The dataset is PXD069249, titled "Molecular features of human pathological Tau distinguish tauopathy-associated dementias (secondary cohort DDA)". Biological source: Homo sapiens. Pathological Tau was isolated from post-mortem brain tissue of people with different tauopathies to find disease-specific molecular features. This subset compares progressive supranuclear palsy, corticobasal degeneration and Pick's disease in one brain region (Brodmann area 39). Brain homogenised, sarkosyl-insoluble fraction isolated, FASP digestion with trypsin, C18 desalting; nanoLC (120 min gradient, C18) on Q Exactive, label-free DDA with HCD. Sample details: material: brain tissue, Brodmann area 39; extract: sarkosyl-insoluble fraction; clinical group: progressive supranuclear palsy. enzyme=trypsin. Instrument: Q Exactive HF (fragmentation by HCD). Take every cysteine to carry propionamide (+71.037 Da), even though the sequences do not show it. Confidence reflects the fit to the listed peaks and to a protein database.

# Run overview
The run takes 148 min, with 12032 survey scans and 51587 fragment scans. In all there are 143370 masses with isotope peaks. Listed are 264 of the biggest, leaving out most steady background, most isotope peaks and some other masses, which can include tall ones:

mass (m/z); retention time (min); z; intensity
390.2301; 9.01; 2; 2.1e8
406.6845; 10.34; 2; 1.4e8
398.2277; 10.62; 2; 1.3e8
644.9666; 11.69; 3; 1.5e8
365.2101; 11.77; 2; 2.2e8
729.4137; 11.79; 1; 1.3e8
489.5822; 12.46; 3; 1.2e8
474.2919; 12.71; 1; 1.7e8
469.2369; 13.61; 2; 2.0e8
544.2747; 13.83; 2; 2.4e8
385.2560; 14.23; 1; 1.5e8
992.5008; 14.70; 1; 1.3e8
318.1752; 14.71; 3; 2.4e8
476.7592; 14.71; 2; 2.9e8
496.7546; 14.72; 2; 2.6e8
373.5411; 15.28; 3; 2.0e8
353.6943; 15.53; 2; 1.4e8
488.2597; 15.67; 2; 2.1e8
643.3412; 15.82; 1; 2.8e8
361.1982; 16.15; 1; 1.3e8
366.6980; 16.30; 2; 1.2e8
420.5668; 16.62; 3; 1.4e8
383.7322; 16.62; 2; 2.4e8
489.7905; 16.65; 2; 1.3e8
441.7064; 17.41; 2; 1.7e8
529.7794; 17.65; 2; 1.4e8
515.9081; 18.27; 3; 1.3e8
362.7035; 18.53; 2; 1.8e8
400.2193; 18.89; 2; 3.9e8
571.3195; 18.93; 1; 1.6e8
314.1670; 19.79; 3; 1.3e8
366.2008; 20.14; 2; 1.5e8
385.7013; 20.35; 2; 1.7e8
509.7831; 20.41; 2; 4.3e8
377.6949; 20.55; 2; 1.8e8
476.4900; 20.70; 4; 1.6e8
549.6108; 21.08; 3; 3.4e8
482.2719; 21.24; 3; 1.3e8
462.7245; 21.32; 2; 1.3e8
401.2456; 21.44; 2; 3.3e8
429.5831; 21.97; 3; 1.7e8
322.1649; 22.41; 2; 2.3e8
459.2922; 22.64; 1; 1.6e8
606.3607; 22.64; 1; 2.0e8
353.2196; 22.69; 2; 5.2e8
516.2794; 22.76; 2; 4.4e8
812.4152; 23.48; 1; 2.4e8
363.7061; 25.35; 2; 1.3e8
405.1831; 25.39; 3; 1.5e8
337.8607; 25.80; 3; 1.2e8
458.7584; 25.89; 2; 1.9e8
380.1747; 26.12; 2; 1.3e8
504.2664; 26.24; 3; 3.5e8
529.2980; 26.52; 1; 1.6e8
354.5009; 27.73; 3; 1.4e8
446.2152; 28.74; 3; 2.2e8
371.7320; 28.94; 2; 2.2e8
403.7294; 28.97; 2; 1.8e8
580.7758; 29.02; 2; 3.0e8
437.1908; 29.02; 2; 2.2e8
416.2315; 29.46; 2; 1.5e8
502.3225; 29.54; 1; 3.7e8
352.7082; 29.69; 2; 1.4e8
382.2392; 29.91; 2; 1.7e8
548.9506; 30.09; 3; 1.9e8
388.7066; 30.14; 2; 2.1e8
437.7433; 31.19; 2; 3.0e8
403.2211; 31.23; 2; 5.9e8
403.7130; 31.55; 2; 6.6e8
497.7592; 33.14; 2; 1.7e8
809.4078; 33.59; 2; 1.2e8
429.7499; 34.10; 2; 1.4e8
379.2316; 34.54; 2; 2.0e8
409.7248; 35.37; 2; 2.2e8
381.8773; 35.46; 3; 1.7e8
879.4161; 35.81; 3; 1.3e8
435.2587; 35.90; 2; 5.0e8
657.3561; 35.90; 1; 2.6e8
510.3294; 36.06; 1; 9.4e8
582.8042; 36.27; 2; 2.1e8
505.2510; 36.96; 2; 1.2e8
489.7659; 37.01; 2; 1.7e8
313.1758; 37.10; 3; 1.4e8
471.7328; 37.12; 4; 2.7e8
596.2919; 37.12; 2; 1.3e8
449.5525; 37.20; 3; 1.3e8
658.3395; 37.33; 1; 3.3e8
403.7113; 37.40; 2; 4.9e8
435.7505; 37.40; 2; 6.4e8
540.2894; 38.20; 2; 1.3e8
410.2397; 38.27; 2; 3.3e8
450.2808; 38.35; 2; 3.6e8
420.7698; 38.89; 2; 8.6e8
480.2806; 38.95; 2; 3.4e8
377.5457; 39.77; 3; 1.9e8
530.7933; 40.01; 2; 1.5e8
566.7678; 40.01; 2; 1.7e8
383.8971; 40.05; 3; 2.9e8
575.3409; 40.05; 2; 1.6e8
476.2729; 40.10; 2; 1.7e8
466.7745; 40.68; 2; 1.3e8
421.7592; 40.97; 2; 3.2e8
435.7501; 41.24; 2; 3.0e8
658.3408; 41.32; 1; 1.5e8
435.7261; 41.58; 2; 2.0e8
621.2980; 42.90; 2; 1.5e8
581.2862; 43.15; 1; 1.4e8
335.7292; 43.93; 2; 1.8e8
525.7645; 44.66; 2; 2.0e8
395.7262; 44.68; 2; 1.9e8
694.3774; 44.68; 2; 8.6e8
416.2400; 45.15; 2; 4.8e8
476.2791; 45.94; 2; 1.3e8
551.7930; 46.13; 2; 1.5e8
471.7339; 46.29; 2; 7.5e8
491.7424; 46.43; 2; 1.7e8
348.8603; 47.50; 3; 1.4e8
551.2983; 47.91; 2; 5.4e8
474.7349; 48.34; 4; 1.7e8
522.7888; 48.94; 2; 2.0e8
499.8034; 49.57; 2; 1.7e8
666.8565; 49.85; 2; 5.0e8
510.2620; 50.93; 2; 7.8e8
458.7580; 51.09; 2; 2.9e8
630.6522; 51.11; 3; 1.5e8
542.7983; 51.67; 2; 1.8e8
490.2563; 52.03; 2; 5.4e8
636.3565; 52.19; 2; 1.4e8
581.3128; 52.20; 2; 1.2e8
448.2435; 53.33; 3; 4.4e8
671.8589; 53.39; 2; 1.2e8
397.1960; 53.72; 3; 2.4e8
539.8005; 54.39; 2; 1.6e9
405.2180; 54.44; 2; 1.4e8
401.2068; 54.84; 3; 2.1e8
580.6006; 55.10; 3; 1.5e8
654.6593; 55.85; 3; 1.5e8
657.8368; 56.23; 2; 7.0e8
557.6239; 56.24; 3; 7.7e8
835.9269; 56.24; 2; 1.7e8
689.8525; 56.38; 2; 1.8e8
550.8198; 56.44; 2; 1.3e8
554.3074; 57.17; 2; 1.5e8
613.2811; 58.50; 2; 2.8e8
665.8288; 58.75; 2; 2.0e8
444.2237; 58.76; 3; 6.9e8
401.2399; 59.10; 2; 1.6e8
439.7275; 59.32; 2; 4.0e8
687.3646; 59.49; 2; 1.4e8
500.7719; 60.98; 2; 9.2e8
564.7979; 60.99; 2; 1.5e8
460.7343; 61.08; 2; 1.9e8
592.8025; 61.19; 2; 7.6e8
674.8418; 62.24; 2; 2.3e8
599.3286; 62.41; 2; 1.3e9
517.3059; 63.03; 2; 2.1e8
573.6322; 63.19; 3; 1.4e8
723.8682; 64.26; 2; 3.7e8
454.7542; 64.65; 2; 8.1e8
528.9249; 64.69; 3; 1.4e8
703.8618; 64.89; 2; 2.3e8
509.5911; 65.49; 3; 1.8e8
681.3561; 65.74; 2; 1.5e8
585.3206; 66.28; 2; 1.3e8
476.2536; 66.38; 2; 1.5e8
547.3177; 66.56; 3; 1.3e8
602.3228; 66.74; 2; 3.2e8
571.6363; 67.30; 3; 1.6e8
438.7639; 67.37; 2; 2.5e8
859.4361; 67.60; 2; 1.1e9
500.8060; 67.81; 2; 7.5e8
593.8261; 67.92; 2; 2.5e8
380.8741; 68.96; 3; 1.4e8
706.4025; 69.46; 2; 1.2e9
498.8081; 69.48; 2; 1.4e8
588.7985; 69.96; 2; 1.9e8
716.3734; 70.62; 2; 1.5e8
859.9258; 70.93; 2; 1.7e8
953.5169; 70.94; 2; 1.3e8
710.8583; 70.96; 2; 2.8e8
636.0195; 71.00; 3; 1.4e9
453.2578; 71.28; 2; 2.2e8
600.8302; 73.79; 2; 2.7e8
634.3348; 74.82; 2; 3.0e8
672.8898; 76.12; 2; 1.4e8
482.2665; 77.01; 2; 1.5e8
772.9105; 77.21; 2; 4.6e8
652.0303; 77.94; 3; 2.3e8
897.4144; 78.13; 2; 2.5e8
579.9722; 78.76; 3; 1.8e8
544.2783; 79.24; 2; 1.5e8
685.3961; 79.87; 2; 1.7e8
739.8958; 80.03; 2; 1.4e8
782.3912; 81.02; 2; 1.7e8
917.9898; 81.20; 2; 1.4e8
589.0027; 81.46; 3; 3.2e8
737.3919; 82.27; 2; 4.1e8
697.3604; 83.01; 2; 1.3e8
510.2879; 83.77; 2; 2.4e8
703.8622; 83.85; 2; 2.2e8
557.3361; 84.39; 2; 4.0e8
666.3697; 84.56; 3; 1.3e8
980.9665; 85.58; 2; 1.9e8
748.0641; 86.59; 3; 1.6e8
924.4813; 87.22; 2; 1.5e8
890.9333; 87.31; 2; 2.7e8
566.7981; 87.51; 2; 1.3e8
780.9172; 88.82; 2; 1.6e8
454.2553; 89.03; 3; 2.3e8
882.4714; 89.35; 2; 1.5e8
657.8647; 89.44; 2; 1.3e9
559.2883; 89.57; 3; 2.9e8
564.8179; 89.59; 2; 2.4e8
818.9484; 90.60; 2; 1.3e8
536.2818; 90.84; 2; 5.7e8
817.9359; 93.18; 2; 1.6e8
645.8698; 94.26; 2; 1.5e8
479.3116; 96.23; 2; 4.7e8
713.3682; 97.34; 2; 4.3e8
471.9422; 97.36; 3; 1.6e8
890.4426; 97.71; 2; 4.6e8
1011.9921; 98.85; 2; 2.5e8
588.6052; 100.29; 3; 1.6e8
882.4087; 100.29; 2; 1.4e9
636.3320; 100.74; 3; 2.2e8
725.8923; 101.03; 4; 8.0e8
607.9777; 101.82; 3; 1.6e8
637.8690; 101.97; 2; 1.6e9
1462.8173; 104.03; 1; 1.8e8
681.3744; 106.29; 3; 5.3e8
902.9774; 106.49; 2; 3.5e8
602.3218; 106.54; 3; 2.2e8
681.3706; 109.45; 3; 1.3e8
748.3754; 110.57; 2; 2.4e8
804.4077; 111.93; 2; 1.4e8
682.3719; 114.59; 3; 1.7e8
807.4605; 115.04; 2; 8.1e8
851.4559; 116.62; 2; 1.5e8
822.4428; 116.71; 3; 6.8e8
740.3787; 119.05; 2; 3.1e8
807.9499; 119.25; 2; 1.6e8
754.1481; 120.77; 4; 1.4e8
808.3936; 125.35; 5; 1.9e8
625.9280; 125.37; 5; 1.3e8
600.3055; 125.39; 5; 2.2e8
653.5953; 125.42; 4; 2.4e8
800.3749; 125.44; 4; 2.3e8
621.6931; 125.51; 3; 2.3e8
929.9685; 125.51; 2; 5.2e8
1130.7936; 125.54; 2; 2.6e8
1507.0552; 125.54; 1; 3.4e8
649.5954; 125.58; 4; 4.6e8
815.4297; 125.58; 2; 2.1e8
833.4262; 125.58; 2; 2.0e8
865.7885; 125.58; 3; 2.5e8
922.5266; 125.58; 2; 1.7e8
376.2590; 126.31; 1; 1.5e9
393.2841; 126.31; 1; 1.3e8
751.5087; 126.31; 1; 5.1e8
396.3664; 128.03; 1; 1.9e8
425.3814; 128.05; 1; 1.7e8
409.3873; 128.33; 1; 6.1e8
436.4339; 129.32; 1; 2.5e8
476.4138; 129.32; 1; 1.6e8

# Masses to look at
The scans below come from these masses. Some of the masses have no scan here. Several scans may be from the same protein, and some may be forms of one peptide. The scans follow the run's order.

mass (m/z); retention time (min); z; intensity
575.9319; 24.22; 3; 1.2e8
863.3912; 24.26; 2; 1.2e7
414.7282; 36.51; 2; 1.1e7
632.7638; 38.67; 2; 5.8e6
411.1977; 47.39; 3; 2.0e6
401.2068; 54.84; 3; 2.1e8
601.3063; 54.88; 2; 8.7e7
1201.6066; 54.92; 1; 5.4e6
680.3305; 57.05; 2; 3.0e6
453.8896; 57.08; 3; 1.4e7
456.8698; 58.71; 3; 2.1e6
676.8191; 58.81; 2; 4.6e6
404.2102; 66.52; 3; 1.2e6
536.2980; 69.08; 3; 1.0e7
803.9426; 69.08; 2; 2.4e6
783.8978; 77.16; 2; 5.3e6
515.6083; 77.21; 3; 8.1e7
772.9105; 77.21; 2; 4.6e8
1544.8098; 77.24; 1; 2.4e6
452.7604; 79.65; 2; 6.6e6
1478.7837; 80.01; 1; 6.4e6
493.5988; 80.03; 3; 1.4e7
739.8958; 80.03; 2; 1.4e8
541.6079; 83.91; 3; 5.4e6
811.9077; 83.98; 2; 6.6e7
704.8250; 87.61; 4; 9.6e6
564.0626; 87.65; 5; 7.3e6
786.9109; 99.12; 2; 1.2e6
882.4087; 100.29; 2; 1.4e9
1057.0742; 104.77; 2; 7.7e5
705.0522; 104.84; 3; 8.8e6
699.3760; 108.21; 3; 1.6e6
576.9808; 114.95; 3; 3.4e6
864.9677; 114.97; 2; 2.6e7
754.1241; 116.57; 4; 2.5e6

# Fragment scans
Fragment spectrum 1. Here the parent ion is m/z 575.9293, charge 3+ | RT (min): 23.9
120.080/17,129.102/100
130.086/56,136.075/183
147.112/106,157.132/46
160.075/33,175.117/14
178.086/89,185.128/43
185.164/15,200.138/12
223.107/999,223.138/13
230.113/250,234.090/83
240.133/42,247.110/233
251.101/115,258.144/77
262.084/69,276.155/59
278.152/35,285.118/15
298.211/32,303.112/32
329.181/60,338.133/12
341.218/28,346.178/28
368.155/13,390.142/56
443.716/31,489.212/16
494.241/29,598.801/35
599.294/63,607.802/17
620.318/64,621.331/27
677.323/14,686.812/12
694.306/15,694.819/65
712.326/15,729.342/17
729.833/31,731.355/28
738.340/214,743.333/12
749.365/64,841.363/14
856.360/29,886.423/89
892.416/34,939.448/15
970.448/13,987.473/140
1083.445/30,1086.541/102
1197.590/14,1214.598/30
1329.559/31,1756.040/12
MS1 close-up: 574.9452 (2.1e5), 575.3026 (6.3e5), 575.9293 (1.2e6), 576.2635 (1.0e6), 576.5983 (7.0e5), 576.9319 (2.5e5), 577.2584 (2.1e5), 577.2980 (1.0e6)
Candidate sequences: {"SYSCQVTHEGSTVEK": "99%"}
Matched peaks: 129.102 is y1-H2O, 130.086 is y1-NH3, 136.075 is imm. Y, 147.112 is y1, 223.107 is a2, 234.090 is internal SC-CO, 251.101 is b2, 258.144 is y2-H2O, 262.084 is internal SC, 276.155 is y2, 303.112 is internal CQ, 329.181 is internal QVT, 338.133 is b3, 368.155 is internal THE, 390.142 is internal SCQ, 443.716 is y8++, 489.212 is b8++, 494.241 is y9++, 598.801 is y11-H2O++, 599.294 is y11-NH3++, 607.802 is y11++, 620.318 is y6, 694.819 is y12++, 729.342 is y13-H2O++, 729.833 is y13-NH3++, 731.355 is y7-H2O, 738.340 is y13++, 749.365 is y7, 886.423 is y8, 970.448 is y9-NH3, 987.473 is y9, 1086.541 is y10, 1214.598 is y11

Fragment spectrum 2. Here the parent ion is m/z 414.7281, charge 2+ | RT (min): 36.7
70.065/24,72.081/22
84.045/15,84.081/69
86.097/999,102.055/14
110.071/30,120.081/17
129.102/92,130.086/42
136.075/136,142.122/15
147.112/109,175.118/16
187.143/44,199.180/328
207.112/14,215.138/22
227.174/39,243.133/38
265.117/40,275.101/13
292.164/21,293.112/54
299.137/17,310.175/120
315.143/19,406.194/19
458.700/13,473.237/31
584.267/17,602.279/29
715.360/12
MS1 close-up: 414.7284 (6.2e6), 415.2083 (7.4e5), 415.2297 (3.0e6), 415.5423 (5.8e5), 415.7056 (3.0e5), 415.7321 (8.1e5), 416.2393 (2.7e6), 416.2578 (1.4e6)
Candidate sequences: {"LLEGDGPK": "70%", "another sequence or form": "30%"}
Matched peaks: 70.065 is imm. P, 84.045 is imm. E-H2O, 84.081 is imm. K-NH3, 86.097 is imm. L/I, 102.055 is imm. E, 129.102 is y1-H2O, 130.086 is y1-NH3, 147.112 is y1, 199.180 is a2, 215.138 is internal LE-CO, 227.174 is b2, 243.133 is internal LE, 473.237 is y5, 584.267 is y6-H2O, 602.279 is y6, 715.360 is y7

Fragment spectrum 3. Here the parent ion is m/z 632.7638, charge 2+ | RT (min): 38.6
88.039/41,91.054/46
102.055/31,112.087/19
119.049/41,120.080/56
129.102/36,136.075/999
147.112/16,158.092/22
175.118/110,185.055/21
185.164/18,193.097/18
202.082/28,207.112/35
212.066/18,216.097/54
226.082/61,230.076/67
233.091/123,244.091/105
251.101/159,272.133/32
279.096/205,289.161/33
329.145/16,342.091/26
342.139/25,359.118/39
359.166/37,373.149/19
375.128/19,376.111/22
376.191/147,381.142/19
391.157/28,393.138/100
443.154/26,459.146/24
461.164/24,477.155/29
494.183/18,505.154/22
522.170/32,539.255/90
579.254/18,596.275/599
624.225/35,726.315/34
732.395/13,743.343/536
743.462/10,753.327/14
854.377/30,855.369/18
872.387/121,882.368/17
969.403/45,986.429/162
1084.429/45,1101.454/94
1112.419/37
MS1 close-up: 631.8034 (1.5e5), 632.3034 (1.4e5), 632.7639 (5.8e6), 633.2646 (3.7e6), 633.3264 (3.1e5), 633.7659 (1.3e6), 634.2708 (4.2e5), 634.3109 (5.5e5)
Candidate sequences: {"YDNEFGYSNR": "99%"}
Matched peaks: 88.039 is imm. D, 102.055 is imm. E, 112.087 is imm. R-NH3, 120.080 is imm. F, 136.075 is imm. Y, 158.092 is y1-NH3, 175.118 is y1, 202.082 is internal SN, 216.097 is internal NE-CO, 226.082 is internal NE-H2O, 230.076 is internal DN, 244.091 is internal NE, 251.101 is a2, 272.133 is y2-NH3, 279.096 is b2, 289.161 is y2, 359.118 is internal DNE, 359.166 is y3-NH3, 373.149 is internal NEF-H2O, 375.128 is b3-H2O, 376.111 is b3-NH3, 376.191 is y3, 391.157 is internal NEF, 393.138 is b3, 505.154 is b4-NH3, 539.255 is y4, 579.254 is y5-NH3, 596.275 is y5, 726.315 is y6-NH3, 743.343 is y6, 854.377 is y7-H2O, 872.387 is y7, 969.403 is y8-NH3, 986.429 is y8, 1084.429 is y9-NH3, 1101.454 is y9

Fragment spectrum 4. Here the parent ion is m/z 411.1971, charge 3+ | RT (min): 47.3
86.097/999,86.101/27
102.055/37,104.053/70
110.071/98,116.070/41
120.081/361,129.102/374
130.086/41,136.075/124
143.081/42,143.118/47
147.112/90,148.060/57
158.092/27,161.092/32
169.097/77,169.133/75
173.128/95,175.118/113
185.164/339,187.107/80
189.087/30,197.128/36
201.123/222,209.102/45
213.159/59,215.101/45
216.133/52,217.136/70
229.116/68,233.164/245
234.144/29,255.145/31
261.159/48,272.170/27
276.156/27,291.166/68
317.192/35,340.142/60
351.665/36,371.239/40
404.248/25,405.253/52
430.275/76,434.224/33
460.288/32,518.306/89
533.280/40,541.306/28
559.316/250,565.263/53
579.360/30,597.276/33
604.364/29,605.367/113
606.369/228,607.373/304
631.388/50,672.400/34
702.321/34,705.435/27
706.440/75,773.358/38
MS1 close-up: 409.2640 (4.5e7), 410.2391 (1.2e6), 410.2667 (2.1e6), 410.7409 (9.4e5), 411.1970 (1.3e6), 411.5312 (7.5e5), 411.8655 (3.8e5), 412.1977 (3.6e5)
Candidate sequences: {"VDLMAHMASKE": "85%", "another sequence or form": "15%"}
Matched peaks: 86.097 is imm. L/I, 102.055 is imm. E, 104.053 is imm. M, 110.071 is imm. H, 148.060 is y1, 187.107 is a2, 209.102 is y4-NH3++, 215.101 is b2, 276.156 is y2, 340.142 is internal MAH, 351.665 is y6++, 434.224 is y4, 565.263 is y5, 702.321 is y6, 773.358 is y7

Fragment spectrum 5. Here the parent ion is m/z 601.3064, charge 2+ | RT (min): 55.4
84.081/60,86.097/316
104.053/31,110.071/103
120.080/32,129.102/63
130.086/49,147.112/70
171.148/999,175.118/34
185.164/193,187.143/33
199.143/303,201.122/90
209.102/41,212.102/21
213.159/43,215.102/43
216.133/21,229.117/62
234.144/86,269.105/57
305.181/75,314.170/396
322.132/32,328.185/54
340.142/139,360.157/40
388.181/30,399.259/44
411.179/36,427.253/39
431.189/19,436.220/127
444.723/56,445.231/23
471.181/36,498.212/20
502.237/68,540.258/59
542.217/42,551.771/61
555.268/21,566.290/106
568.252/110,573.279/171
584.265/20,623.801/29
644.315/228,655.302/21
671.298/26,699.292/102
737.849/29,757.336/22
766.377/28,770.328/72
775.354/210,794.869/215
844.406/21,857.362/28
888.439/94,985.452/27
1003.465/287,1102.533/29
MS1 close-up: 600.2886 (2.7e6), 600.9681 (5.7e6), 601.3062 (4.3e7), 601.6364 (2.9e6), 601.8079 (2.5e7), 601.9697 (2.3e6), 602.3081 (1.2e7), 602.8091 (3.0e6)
Candidate sequences: {"VVDLMAHMASK": "99%"}
Matched peaks: 84.081 is imm. K-NH3, 86.097 is imm. L/I, 104.053 is imm. M, 110.071 is imm. H, 129.102 is y1-H2O, 130.086 is y1-NH3, 147.112 is y1, 171.148 is a2, 199.143 is b2, 201.122 is internal DL-CO, 209.102 is internal AH, 215.102 is internal VD, 216.133 is y2-H2O, 229.117 is internal DL, 234.144 is y2, 269.105 is internal HM, 305.181 is y3, 314.170 is b3, 328.185 is internal VDL, 340.142 is internal MAH, 360.157 is internal DLM, 388.181 is y7++, 399.259 is a4, 411.179 is internal AHMA, 427.253 is b4, 436.220 is y4, 444.723 is y8++, 471.181 is internal MAHM, 502.237 is y9++, 551.771 is y10++, 555.268 is y5-H2O, 573.279 is y5, 644.315 is y6, 775.354 is y7, 888.439 is y8, 985.452 is y9-H2O, 1003.465 is y9, 1102.533 is y10

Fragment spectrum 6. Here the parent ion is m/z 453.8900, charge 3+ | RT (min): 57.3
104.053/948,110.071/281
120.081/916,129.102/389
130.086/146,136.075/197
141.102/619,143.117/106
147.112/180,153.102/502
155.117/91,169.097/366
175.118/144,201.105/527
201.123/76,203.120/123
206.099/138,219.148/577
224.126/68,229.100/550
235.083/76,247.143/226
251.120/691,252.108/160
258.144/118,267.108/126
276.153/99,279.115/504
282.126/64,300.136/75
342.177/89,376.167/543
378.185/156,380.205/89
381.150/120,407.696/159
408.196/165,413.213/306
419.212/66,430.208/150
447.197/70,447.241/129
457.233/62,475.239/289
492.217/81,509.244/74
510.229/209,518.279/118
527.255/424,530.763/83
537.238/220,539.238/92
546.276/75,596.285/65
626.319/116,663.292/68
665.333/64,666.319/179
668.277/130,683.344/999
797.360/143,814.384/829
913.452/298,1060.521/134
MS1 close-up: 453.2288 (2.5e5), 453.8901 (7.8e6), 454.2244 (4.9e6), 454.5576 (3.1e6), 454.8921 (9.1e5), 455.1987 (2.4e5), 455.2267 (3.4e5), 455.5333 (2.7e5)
Candidate sequences: {"APMFVMGVNHEK": "99%"}
Matched peaks: 104.053 is imm. M, 110.071 is imm. H, 120.081 is imm. F, 129.102 is y1-H2O, 130.086 is y1-NH3, 141.102 is a2, 147.112 is y1, 169.097 is b2, 201.105 is internal PM-CO, 219.148 is internal FV-CO, 229.100 is internal PM, 247.143 is internal FV, 251.120 is internal MF-CO, 252.108 is internal NH, 258.144 is y2-H2O, 267.108 is internal HE, 276.153 is y2, 279.115 is internal MF, 282.126 is b3-H2O, 300.136 is b3, 342.177 is y6++, 376.167 is internal PMF, 378.185 is internal MFV, 381.150 is internal NHE, 407.696 is y7++, 408.196 is internal GVNH, 413.213 is y3, 430.208 is y11+++, 457.233 is y8++, 475.239 is internal PMFV, 509.244 is y4-H2O, 510.229 is y4-NH3, 518.279 is a5, 527.255 is y4, 530.763 is y9++, 546.276 is b5, 596.285 is y10++, 626.319 is y5, 665.333 is y6-H2O, 666.319 is y6-NH3, 683.344 is y6, 797.360 is y7-NH3, 814.384 is y7, 913.452 is y8, 1060.521 is y9

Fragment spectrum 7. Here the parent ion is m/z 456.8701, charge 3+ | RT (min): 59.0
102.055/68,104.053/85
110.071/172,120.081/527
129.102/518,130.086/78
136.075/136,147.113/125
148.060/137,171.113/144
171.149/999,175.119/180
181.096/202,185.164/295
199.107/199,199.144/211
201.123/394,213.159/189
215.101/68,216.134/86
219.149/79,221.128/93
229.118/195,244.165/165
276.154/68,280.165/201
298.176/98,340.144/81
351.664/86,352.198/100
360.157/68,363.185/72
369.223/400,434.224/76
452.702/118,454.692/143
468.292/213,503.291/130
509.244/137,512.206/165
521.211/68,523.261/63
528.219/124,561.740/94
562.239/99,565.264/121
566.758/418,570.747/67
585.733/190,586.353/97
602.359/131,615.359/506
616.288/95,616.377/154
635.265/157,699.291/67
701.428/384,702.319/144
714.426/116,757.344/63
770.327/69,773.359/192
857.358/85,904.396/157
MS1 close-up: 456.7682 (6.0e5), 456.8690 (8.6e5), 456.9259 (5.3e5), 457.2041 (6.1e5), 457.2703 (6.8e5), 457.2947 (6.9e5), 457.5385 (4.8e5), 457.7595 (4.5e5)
Against scan 4, the neutral mass is about 137.02 Da heavier. Recurring here: scan 4's y1, y2, y4, y5, y6, y6++ and y7.
Candidate sequences: {"VVDLMAHMASKE with a calcium ion in place of two protons (+37.947 Da); the site is not settled": "90%"}
Matched peaks: 102.055 is imm. E, 104.053 is imm. M, 110.071 is imm. H, 148.060 is y1, 171.149 is a2, 199.144 is b2, 276.154 is y2, 340.144 is internal MAH, 351.664 is y6++, 363.185 is y3, 434.224 is y4, 452.702 is y8++, 509.244 is y9++, 565.264 is y5, 585.733 is y10++, 635.265 is y11++, 702.319 is y6, 773.359 is y7, 904.396 is y8

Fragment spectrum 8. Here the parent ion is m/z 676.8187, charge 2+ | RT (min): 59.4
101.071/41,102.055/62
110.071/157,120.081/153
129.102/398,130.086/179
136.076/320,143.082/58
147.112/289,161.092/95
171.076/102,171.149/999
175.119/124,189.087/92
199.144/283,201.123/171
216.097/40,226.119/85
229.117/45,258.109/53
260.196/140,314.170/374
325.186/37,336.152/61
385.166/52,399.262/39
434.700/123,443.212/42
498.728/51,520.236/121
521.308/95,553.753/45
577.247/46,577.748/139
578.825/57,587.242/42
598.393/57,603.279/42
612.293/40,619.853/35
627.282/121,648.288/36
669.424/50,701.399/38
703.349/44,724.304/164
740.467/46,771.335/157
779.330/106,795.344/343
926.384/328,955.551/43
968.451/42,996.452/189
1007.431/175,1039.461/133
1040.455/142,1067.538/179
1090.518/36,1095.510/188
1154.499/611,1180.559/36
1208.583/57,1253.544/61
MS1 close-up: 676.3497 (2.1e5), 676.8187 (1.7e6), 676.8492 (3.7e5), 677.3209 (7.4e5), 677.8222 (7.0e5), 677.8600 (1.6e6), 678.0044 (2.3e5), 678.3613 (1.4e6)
Compared with scan 7, the neutral mass is about 15.97 Da lighter. The peaks in common include scan 7's b2. Moved by the same mass, divided by the ion's charge: scan 7's y10++ to 577.748, y11++ to 627.282.
Candidate sequences: {"VVDLMAHMASKE plus a sodium ion in place of a proton (+21.982 Da), site not determined": "90%"}
Matched peaks: 110.071 is imm. H, 171.149 is a2, 199.144 is b2, 201.123 is internal DL-CO, 229.117 is internal DL, 314.170 is b3, 385.166 is y3, 520.236 is y9++, 577.748 is y10++, 587.242 is y5, 627.282 is y11++, 724.304 is y6, 795.344 is y7, 926.384 is y8, 968.451 is b9, 1039.461 is y9, 1154.499 is y10, 1253.544 is y11

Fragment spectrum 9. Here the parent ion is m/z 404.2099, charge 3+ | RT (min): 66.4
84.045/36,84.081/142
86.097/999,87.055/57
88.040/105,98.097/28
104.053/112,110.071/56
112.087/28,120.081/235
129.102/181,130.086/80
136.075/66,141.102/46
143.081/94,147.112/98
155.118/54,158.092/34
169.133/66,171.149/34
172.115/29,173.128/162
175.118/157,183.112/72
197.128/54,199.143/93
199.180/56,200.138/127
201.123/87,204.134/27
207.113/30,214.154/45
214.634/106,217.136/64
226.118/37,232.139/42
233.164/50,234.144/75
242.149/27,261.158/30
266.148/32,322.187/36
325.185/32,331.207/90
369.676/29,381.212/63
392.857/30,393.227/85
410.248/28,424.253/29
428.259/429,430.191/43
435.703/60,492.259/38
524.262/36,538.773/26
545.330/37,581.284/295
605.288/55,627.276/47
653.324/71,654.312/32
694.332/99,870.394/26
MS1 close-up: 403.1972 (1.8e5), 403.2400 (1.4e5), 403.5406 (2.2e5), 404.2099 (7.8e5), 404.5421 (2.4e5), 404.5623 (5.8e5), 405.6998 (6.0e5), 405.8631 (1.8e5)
Candidate sequences: {"NLLDKDMFSK": "99%"}
Matched peaks: 84.081 is imm. K-NH3, 86.097 is imm. L/I, 87.055 is a1, 88.040 is imm. D, 104.053 is imm. M, 120.081 is imm. F, 129.102 is y1-H2O, 130.086 is y1-NH3, 147.112 is y1, 200.138 is a2, 234.144 is y2, 369.676 is y6-NH3++, 381.212 is y3, 435.703 is y7++, 627.276 is y5, 870.394 is y7

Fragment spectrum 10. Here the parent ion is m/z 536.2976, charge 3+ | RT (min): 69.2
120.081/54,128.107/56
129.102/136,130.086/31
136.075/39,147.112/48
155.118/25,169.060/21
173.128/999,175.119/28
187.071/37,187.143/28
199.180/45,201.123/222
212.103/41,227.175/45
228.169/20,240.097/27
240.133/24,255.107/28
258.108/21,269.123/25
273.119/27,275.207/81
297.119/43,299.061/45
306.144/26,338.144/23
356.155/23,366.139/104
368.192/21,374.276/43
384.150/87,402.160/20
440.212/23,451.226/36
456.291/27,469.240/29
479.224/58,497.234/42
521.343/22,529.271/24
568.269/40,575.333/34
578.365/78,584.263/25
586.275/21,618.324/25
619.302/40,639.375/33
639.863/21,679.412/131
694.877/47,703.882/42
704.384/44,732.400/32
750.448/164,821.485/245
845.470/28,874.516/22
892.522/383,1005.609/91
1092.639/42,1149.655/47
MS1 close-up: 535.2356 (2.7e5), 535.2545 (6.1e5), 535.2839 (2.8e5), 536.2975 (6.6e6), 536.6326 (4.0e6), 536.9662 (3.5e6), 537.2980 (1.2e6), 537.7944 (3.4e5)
Candidate sequences: {"TVEGAGSIAAATGFVKK": "99%"}
Matched peaks: 120.081 is imm. F, 129.102 is y1-H2O, 130.086 is y1-NH3, 147.112 is y1, 169.060 is internal EG-H2O, 173.128 is a2, 187.071 is internal EG, 201.123 is b2, 228.169 is internal VK, 240.097 is internal EGA-H2O, 258.108 is internal EGA, 273.119 is internal GAGS, 275.207 is y2, 306.144 is internal TGF, 374.276 is y3, 440.212 is b5-H2O, 497.234 is b6-H2O, 521.343 is y4, 575.333 is y12++, 578.365 is y5, 584.263 is b7-H2O, 679.412 is y6, 694.877 is y15-H2O++, 703.882 is y15++, 704.384 is y15++ M+1, 750.448 is y7, 821.485 is y8, 874.516 is y9-H2O, 892.522 is y9, 1005.609 is y10, 1092.639 is y11, 1149.655 is y12

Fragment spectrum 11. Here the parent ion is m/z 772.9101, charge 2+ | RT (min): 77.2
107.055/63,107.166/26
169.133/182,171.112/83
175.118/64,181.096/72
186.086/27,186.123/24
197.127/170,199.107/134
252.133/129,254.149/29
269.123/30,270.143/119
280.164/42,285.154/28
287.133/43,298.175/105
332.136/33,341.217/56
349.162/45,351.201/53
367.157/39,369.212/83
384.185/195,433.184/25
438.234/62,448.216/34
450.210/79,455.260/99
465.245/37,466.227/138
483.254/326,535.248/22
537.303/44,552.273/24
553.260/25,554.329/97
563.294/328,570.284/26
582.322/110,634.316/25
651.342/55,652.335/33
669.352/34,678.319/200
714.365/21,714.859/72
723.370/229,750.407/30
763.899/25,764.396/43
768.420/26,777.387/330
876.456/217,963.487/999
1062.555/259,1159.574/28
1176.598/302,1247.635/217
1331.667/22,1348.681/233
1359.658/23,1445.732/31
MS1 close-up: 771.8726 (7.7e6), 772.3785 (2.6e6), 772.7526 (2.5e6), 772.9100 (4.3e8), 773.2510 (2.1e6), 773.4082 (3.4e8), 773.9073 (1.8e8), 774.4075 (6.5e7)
Candidate sequences: {"VPTANVSVVDLTCR": "99%"}
Matched peaks: 169.133 is a2, 171.112 is internal PT-CO, 175.118 is y1, 181.096 is internal PT-H2O, 186.086 is internal AN, 197.127 is b2, 199.107 is internal PT, 252.133 is internal PTA-H2O, 269.123 is internal TAN-H2O, 270.143 is internal PTA, 280.164 is b3-H2O, 285.154 is internal ANV, 287.133 is internal TAN, 298.175 is b3, 332.136 is y2-NH3, 341.217 is a4, 349.162 is y2, 351.201 is b4-H2O, 369.212 is b4, 384.185 is internal PTAN, 433.184 is y3-NH3, 450.210 is y3, 455.260 is a5, 465.245 is b5-H2O, 466.227 is b5-NH3, 483.254 is b5, 554.329 is a6, 563.294 is y4, 570.284 is internal PTANVS, 582.322 is b6, 651.342 is b7-H2O, 669.352 is b7, 678.319 is y5, 714.365 is y13-H2O++, 714.859 is y13-NH3++, 723.370 is y13++, 750.407 is b8-H2O, 763.899 is prec-H2O++, 764.396 is prec-NH3++, 768.420 is b8, 777.387 is y6, 876.456 is y7, 963.487 is y8, 1062.555 is y9, 1159.574 is y10-NH3, 1176.598 is y10, 1247.635 is y11, 1348.681 is y12, 1445.732 is y13

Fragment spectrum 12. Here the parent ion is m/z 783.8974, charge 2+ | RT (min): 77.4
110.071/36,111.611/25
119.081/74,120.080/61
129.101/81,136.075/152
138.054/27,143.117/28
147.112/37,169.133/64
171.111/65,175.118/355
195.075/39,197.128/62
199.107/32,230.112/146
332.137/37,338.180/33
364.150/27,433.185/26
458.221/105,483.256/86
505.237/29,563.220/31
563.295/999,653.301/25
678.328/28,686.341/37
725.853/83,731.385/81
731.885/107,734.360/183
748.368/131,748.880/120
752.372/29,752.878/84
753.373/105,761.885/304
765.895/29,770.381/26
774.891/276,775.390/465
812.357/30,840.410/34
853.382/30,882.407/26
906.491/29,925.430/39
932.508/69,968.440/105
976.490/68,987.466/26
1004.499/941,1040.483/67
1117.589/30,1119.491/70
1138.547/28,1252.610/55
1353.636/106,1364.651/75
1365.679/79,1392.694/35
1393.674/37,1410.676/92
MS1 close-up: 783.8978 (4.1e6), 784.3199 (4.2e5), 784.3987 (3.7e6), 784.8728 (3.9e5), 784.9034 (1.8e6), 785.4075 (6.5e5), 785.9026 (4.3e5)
Candidate sequences: not identified

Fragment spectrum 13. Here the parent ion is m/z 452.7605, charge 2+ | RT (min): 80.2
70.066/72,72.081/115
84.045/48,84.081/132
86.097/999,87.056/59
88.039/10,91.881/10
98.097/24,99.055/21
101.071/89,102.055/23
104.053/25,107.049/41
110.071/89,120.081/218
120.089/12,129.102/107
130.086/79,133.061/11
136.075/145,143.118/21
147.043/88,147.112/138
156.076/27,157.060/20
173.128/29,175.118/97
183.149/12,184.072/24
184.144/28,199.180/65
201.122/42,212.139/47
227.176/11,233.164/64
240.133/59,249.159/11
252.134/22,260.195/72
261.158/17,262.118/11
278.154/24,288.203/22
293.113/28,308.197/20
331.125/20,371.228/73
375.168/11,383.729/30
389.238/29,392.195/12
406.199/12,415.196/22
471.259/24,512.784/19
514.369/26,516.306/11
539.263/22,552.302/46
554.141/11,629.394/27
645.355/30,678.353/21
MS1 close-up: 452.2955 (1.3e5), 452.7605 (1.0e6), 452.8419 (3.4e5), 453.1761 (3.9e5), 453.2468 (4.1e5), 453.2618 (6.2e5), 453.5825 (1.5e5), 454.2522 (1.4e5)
Candidate sequences: unassigned

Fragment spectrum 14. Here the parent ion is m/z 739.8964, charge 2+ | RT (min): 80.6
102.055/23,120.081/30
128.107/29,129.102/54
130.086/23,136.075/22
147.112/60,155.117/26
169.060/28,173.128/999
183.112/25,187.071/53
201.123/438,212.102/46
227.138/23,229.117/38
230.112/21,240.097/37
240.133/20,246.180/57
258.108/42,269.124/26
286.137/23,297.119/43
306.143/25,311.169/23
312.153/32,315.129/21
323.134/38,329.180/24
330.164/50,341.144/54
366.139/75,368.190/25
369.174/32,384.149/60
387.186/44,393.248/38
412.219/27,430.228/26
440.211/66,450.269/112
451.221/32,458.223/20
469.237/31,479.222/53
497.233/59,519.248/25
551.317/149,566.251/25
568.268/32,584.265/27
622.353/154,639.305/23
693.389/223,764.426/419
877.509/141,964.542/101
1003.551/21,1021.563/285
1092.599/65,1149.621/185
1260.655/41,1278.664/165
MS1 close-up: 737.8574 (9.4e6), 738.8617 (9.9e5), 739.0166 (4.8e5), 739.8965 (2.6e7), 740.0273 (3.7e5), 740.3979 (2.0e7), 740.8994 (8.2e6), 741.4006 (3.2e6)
Compared with scan 10, this peptide measures about 128.09 Da lighter. The peaks in common include scan 10's b2 and y1. Moved by the same mass: that scan's y3 to 246.180 (y2 here), y4 to 393.248 (y3 here), y5 to 450.269 (y4 here), y6 to 551.317 (y5 here), y7 to 622.353 (y6 here).
Candidate sequences: {"TVEGAGSIAAATGFVK": "99%"}
Matched peaks: 102.055 is imm. E, 120.081 is imm. F, 129.102 is y1-H2O, 130.086 is y1-NH3, 147.112 is y1, 169.060 is internal EG-H2O, 173.128 is a2, 183.112 is b2-H2O, 187.071 is internal EG, 201.123 is b2, 212.102 is internal ATG-H2O, 229.117 is internal VE, 230.112 is internal ATG, 240.097 is internal EGA-H2O, 246.180 is y2, 258.108 is internal EGA, 286.137 is internal VEG, 306.143 is internal TGF, 312.153 is b3-H2O, 315.129 is internal EGAG, 329.180 is internal AGSI, 330.164 is b3, 369.174 is b4-H2O, 387.186 is b4, 393.248 is y3, 430.228 is a5, 440.211 is b5-H2O, 450.269 is y4, 458.223 is b5, 497.233 is b6-H2O, 551.317 is y5, 584.265 is b7-H2O, 622.353 is y6, 693.389 is y7, 764.426 is y8, 877.509 is y9, 964.542 is y10, 1003.551 is y11-H2O, 1021.563 is y11, 1092.599 is y12, 1149.621 is y13, 1260.655 is y14-H2O, 1278.664 is y14

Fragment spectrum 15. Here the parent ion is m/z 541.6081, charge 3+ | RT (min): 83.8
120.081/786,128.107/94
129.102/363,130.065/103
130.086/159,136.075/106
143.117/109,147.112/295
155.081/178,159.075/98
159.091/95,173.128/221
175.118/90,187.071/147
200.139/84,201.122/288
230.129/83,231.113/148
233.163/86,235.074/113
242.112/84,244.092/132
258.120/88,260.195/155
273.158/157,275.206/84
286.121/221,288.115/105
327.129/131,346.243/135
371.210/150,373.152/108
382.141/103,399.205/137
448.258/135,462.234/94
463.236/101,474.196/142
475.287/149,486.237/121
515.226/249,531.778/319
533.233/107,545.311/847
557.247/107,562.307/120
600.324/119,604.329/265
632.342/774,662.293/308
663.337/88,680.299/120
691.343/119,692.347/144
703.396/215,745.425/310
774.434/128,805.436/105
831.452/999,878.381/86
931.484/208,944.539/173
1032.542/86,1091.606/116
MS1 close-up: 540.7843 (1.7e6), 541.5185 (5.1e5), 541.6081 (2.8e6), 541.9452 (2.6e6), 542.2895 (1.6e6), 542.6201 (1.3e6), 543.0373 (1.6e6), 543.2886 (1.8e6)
Candidate sequences: {"VTN(deam)GAFTGEISPGMIK": "90%"}
Matched peaks: 120.081 is imm. F, 129.102 is y1-H2O, 130.086 is y1-NH3, 147.112 is y1, 173.128 is a2, 201.122 is b2, 242.112 is internal SPG, 244.092 is internal N(deam)GA, 260.195 is y2, 273.158 is y5++, 286.121 is internal PGM, 288.115 is internal TGE, 373.152 is internal SPGM, 399.205 is internal PGMI, 448.258 is y4, 545.311 is y5, 632.342 is y6, 745.425 is y7, 878.381 is b9, 931.484 is y9, 1032.542 is y10

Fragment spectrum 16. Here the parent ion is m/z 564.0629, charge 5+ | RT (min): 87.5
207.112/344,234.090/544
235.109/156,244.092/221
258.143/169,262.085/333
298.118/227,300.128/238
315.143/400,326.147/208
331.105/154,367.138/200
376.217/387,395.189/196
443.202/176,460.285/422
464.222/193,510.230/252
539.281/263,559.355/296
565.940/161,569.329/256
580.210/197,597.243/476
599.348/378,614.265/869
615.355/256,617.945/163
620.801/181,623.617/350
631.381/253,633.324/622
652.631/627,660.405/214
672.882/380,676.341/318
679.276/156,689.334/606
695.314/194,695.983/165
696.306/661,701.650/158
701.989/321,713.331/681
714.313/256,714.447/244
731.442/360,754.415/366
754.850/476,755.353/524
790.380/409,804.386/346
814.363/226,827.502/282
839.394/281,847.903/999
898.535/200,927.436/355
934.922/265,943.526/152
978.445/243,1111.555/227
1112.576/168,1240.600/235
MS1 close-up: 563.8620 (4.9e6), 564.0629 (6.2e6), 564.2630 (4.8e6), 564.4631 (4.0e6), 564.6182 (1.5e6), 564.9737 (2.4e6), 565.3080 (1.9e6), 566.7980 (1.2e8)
Candidate sequences: {"WQQGNVFSCSVMHEALHNHYTQK with an M+1 precursor": "90%"}
Matched peaks: 234.090 is internal SC-CO, 258.143 is y2-NH3, 262.085 is internal SC, 298.118 is b2-NH3, 300.128 is internal QGN, 315.143 is b2, 376.217 is y3, 443.202 is b3, 464.222 is y7++, 539.281 is y4, 597.243 is b5-NH3, 614.265 is b5, 620.801 is y10++, 623.617 is y15+++, 652.631 is y16+++, 676.341 is y5, 689.334 is y11++, 695.314 is b6-H2O, 696.306 is b6-NH3, 701.650 is y17+++, 701.989 is y17+++ M+1, 713.331 is b6, 754.850 is y12++, 755.353 is y12++ M+1, 790.380 is y6, 804.386 is y13++, 839.394 is y14-NH3++, 847.903 is y14++, 927.436 is y7, 934.922 is y15++, 978.445 is y16++, 1111.555 is y9, 1240.600 is y10
Likely interfering peptide: FSHEEIAM(ox)ATVTALR/3 at m/z 564.62, with 460.285 is y4, 559.355 is y5, 660.405 is y6, 731.442 is y7, 814.363 is b7

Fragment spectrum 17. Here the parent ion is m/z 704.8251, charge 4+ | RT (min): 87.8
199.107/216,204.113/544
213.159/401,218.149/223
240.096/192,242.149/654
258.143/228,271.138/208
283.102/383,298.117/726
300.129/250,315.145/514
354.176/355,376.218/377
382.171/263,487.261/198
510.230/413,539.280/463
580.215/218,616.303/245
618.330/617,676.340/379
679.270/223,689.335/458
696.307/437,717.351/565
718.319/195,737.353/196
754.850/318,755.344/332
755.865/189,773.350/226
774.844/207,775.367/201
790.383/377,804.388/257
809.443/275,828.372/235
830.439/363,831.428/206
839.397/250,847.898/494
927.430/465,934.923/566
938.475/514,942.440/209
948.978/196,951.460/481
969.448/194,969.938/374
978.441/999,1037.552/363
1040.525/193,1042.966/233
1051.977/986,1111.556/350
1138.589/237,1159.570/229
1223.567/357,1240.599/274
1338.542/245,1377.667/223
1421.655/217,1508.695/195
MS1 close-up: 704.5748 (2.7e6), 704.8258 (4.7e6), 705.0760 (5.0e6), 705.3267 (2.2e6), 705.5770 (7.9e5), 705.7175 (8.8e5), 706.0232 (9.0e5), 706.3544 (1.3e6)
Candidate sequences: {"WQEGNVFSCSVMHEALHNHYTQK": "75%", "WQQGNVFSCSVMHEALHNHYTQK with an M+1 precursor": "25%"}
Different peptides fit this precursor.
Matched peaks, taking the likeliest candidate: 258.143 is y2-NH3, 271.138 is internal GNV, 298.117 is b2-NH3, 315.145 is b2, 376.218 is y3, 539.280 is y4, 676.340 is y5, 689.335 is y11++, 696.307 is b6-H2O, 754.850 is y12++, 755.344 is y12++ M+1, 773.350 is y6-NH3, 790.383 is y6, 804.388 is y13++, 839.397 is y14-NH3++, 847.898 is y14++, 927.430 is y7, 934.923 is y15++, 969.448 is y16-H2O++, 969.938 is y16-NH3++, 978.441 is y16++, 1040.525 is y8, 1042.966 is y17-H2O++, 1051.977 is y17++, 1111.556 is y9, 1223.567 is y10-NH3, 1240.599 is y10, 1377.667 is y11, 1508.695 is y12

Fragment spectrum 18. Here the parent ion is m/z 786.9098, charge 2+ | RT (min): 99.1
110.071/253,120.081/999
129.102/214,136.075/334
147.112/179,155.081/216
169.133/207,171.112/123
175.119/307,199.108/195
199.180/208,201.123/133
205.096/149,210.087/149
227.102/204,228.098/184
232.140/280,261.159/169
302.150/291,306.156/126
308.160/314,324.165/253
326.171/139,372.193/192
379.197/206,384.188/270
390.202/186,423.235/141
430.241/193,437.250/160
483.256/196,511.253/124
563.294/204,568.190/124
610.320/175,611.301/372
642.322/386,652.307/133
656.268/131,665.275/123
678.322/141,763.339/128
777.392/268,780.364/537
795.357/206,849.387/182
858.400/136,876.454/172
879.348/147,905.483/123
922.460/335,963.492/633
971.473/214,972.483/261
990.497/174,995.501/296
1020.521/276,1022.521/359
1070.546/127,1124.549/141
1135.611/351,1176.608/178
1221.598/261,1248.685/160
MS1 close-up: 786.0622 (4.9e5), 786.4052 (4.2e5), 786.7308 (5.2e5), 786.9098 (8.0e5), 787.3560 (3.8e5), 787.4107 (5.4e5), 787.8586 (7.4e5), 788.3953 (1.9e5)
Relative to scan 11, this peptide measures about 28.00 Da heavier. The peaks in common include that scan's y1, y4, y5, y6, y7, y8 and y10. Moved by the same mass: scan 11's b3 to 326.171, b5 to 511.253, b6 to 610.320.
Candidate sequences: {"(fo)-VPTANVSVVDLTCR": "85%", "another sequence or form": "15%"}
Matched peaks: 175.119 is y1, 308.160 is b3-H2O, 326.171 is b3, 379.197 is b4-H2O, 483.256 is a5, 511.253 is b5, 563.294 is y4, 610.320 is b6, 678.322 is y5, 777.392 is y6, 876.454 is y7, 963.492 is y8, 1176.608 is y10

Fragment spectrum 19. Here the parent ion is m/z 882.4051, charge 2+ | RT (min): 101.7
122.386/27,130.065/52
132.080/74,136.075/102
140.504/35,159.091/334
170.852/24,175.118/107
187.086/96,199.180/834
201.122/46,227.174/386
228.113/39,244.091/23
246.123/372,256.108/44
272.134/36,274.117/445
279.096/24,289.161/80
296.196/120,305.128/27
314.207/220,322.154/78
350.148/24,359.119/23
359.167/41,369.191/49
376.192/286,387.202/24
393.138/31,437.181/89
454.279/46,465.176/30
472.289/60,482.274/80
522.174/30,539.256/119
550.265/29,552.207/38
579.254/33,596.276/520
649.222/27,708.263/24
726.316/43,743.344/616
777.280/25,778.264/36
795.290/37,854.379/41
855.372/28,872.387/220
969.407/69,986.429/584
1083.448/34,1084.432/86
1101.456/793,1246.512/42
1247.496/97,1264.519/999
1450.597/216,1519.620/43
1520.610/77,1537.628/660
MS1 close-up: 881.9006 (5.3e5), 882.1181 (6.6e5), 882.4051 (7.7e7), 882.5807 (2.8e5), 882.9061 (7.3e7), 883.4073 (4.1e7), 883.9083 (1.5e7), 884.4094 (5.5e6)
Against scan 3, the neutral mass is about 499.28 Da heavier. The peaks in common include scan 3's y2, y3, y4, y5, y6, y7, y8 and y9.
Candidate sequences: {"LISWYDNEFGYSNR": "99%"}
Matched peaks: 136.075 is imm. Y, 159.091 is imm. W, 175.118 is y1, 199.180 is a2, 201.122 is internal IS, 227.174 is b2, 244.091 is internal NE, 246.123 is internal SW-CO, 256.108 is internal SW-H2O, 272.134 is y2-NH3, 274.117 is internal SW, 279.096 is internal YD, 289.161 is y2, 296.196 is b3-H2O, 314.207 is b3, 322.154 is internal WY-CO, 350.148 is internal WY, 359.119 is internal DNE, 359.167 is y3-NH3, 369.191 is internal ISW-H2O, 376.192 is y3, 387.202 is internal ISW, 393.138 is internal YDN, 437.181 is internal SWY, 465.176 is internal WYD, 482.274 is b4-H2O, 539.256 is y4, 550.265 is internal ISWY, 552.207 is internal SWYD, 579.254 is y5-NH3, 596.276 is y5, 726.316 is y6-NH3, 743.344 is y6, 854.379 is y7-H2O, 872.387 is y7, 969.407 is y8-NH3, 986.429 is y8, 1083.448 is y9-H2O, 1084.432 is y9-NH3, 1101.456 is y9, 1246.512 is y10-H2O, 1247.496 is y10-NH3, 1264.519 is y10, 1450.597 is y11, 1519.620 is y12-H2O, 1520.610 is y12-NH3, 1537.628 is y12

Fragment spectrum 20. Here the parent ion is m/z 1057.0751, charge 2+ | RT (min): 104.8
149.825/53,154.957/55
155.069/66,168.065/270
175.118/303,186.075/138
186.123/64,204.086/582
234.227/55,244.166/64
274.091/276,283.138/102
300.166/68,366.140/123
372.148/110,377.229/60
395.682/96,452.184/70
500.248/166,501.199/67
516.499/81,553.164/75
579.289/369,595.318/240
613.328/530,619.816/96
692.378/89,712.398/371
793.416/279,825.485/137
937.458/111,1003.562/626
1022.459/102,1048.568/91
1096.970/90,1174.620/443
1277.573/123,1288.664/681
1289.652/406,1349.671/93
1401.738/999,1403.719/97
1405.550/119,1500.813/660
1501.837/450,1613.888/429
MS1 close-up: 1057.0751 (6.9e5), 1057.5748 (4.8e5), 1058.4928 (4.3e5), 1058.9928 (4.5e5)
Candidate sequences: {"AENGKLVINGNPITIFQER": "99%"}
Matched peaks: 175.118 is y1, 186.123 is internal GK, 300.166 is internal NGK, 372.148 is b4, 500.248 is b5, 579.289 is y4, 595.318 is b6-H2O, 613.328 is b6, 692.378 is y5, 712.398 is b7, 793.416 is y6, 825.485 is b8, 1003.562 is y8, 1048.568 is prec-NH3++, 1174.620 is y10, 1288.664 is y11, 1401.738 is y12, 1500.813 is y13, 1613.888 is y14

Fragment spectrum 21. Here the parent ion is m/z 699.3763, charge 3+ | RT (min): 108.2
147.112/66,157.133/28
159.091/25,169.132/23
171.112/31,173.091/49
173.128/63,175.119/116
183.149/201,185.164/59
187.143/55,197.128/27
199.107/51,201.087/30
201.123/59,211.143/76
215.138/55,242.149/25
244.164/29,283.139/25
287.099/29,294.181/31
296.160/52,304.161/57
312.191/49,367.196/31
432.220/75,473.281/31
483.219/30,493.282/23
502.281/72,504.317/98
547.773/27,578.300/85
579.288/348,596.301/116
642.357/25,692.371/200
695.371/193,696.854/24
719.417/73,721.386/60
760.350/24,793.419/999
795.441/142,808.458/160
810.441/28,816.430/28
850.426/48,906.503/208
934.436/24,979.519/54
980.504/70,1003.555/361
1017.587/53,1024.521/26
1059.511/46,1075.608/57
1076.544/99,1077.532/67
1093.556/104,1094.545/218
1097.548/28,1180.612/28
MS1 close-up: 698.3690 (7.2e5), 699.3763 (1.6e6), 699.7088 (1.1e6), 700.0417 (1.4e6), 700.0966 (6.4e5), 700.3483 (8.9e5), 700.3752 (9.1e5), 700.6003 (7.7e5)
Compared with scan 20, this peptide measures about 17.03 Da lighter. The peaks in common include scan 20's y1, y4, y5, y6 and y8. Shifted by that mass: scan 20's b5 to 483.219, b6 to 596.301, b7 to 695.371, b8 to 808.458.
Candidate sequences: {"AEN(-nh3)GKLVINGNPITIFQER": "70%", "another sequence or form": "30%"}
Matched peaks: 173.091 is a2, 175.119 is y1, 183.149 is internal PI-CO, 187.143 is internal IT-CO, 197.128 is internal IT-H2O, 201.087 is b2, 211.143 is internal PI, 215.138 is internal IT, 283.139 is internal N(-nh3)GK, 294.181 is internal PIT-H2O, 304.161 is y2, 312.191 is internal PIT, 432.220 is y3, 483.219 is b5, 502.281 is y8++, 579.288 is y4, 596.301 is b6, 692.371 is y5, 695.371 is b7, 793.419 is y6, 808.458 is b8, 906.503 is y7, 979.519 is b10, 1003.555 is y8, 1076.544 is b11-NH3, 1093.556 is b11

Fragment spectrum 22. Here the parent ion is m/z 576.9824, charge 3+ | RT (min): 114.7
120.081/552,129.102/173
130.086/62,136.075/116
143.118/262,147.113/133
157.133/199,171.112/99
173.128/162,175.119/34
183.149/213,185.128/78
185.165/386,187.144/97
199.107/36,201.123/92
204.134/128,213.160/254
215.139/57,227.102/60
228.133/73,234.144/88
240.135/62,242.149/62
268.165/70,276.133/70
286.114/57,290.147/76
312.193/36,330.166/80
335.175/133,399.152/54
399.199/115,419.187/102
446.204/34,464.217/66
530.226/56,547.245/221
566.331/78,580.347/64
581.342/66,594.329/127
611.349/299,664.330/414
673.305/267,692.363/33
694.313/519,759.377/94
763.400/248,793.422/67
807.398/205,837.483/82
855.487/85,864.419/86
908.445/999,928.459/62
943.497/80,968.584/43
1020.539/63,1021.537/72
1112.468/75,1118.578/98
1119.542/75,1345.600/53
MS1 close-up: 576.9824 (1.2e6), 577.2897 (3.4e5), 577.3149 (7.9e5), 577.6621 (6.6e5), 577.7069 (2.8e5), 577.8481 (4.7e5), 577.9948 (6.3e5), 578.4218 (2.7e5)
Candidate sequences: {"LVINGNPITIFQERD": "99%"}
Matched peaks: 120.081 is imm. F, 185.165 is a2, 187.144 is internal IT-CO, 213.160 is b2, 215.139 is internal IT, 228.133 is internal IN, 276.133 is internal FQ, 286.114 is internal NGN, 290.147 is y2, 312.193 is internal PIT, 399.199 is internal INGN, 419.187 is y3, 547.245 is y4, 594.329 is b6-NH3, 611.349 is b6, 694.313 is y5, 807.398 is y6, 908.445 is y7, 1021.537 is y8, 1118.578 is y9

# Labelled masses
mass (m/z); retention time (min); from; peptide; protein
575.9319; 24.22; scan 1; SYSCQVTHEGSTVEK; Immunoglobulin lambda-1 light chain (P0DOX8) (or a close relative)
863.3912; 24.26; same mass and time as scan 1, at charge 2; SYSCQVTHEGSTVEK; Immunoglobulin lambda-1 light chain (P0DOX8) (or a close relative)
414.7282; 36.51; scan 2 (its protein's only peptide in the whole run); LLEGDGPK (uncertain); CRABP1, if the peptide is right (rests on one peptide)
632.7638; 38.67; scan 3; YDNEFGYSNR; GAPDH
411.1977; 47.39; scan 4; VDLMAHMASKE; GAPDH
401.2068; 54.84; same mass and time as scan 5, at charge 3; VVDLMAHMASK; GAPDH
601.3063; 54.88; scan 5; VVDLMAHMASK; GAPDH
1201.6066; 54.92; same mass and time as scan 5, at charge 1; VVDLMAHMASK; GAPDH
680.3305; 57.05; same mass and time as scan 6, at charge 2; APMFVMGVNHEK; GAPDH
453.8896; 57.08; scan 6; APMFVMGVNHEK; GAPDH
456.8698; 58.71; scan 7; VVDLMAHMASKE and a calcium ion in place of two protons (+37.947 Da), position not fixed by the fragments; GAPDH
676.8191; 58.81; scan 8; VVDLMAHMASKE + a sodium ion in place of a proton (+21.982 Da) (site open); GAPDH
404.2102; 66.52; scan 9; NLLDKDMFSK; CPNE5
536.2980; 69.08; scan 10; TVEGAGSIAAATGFVKK; SNCA
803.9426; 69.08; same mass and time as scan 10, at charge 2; TVEGAGSIAAATGFVKK; SNCA
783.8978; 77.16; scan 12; unknown; -
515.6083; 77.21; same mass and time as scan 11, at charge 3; VPTANVSVVDLTCR; GAPDH
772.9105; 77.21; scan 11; VPTANVSVVDLTCR; GAPDH
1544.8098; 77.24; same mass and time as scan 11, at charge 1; VPTANVSVVDLTCR; GAPDH
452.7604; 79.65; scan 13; unknown; -
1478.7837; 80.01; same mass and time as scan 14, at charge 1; TVEGAGSIAAATGFVK; SNCA
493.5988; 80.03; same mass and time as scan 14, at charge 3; TVEGAGSIAAATGFVK; SNCA
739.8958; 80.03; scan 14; TVEGAGSIAAATGFVK; SNCA
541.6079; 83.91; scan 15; VTN(deam)GAFTGEISPGMIK; TPI1
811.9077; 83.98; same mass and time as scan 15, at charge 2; VTN(deam)GAFTGEISPGMIK; TPI1
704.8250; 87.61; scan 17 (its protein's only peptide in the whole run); WQEGNVFSCSVMHEALHNHYTQK (uncertain); IGHG4, if the peptide is right (rests on one peptide)
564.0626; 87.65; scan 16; WQQGNVFSCSVMHEALHNHYTQK with an M+1 precursor; Immunoglobulin gamma-1 heavy chain (P0DOX5) (or a close relative)
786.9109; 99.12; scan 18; (fo)-VPTANVSVVDLTCR; GAPDH
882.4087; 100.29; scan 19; LISWYDNEFGYSNR; GAPDH
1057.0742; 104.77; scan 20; AENGKLVINGNPITIFQER; GAPDH
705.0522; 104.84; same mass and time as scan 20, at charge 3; AENGKLVINGNPITIFQER; GAPDH
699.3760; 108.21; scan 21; AEN(-nh3)GKLVINGNPITIFQER (uncertain); GAPDH, if the peptide is right
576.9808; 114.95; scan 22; LVINGNPITIFQERD; GAPDH
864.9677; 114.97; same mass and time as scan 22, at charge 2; LVINGNPITIFQERD; GAPDH
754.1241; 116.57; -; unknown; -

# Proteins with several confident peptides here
- Scans 3, 4, 5, 6, 7, 8, 11, 18, 19, 20 and 22: 9 peptides of Glyceraldehyde-3-phosphate dehydrogenase (GAPDH, P04406). These scans cover residues 62-81, 128-139, 235-248 and 310-335 of its 335 residues. Scan 21 may belong here too.
- Scans 10 and 14: 2 peptides of Alpha-synuclein (SNCA, P37840). These scans cover residues 81-97 of its 140 residues.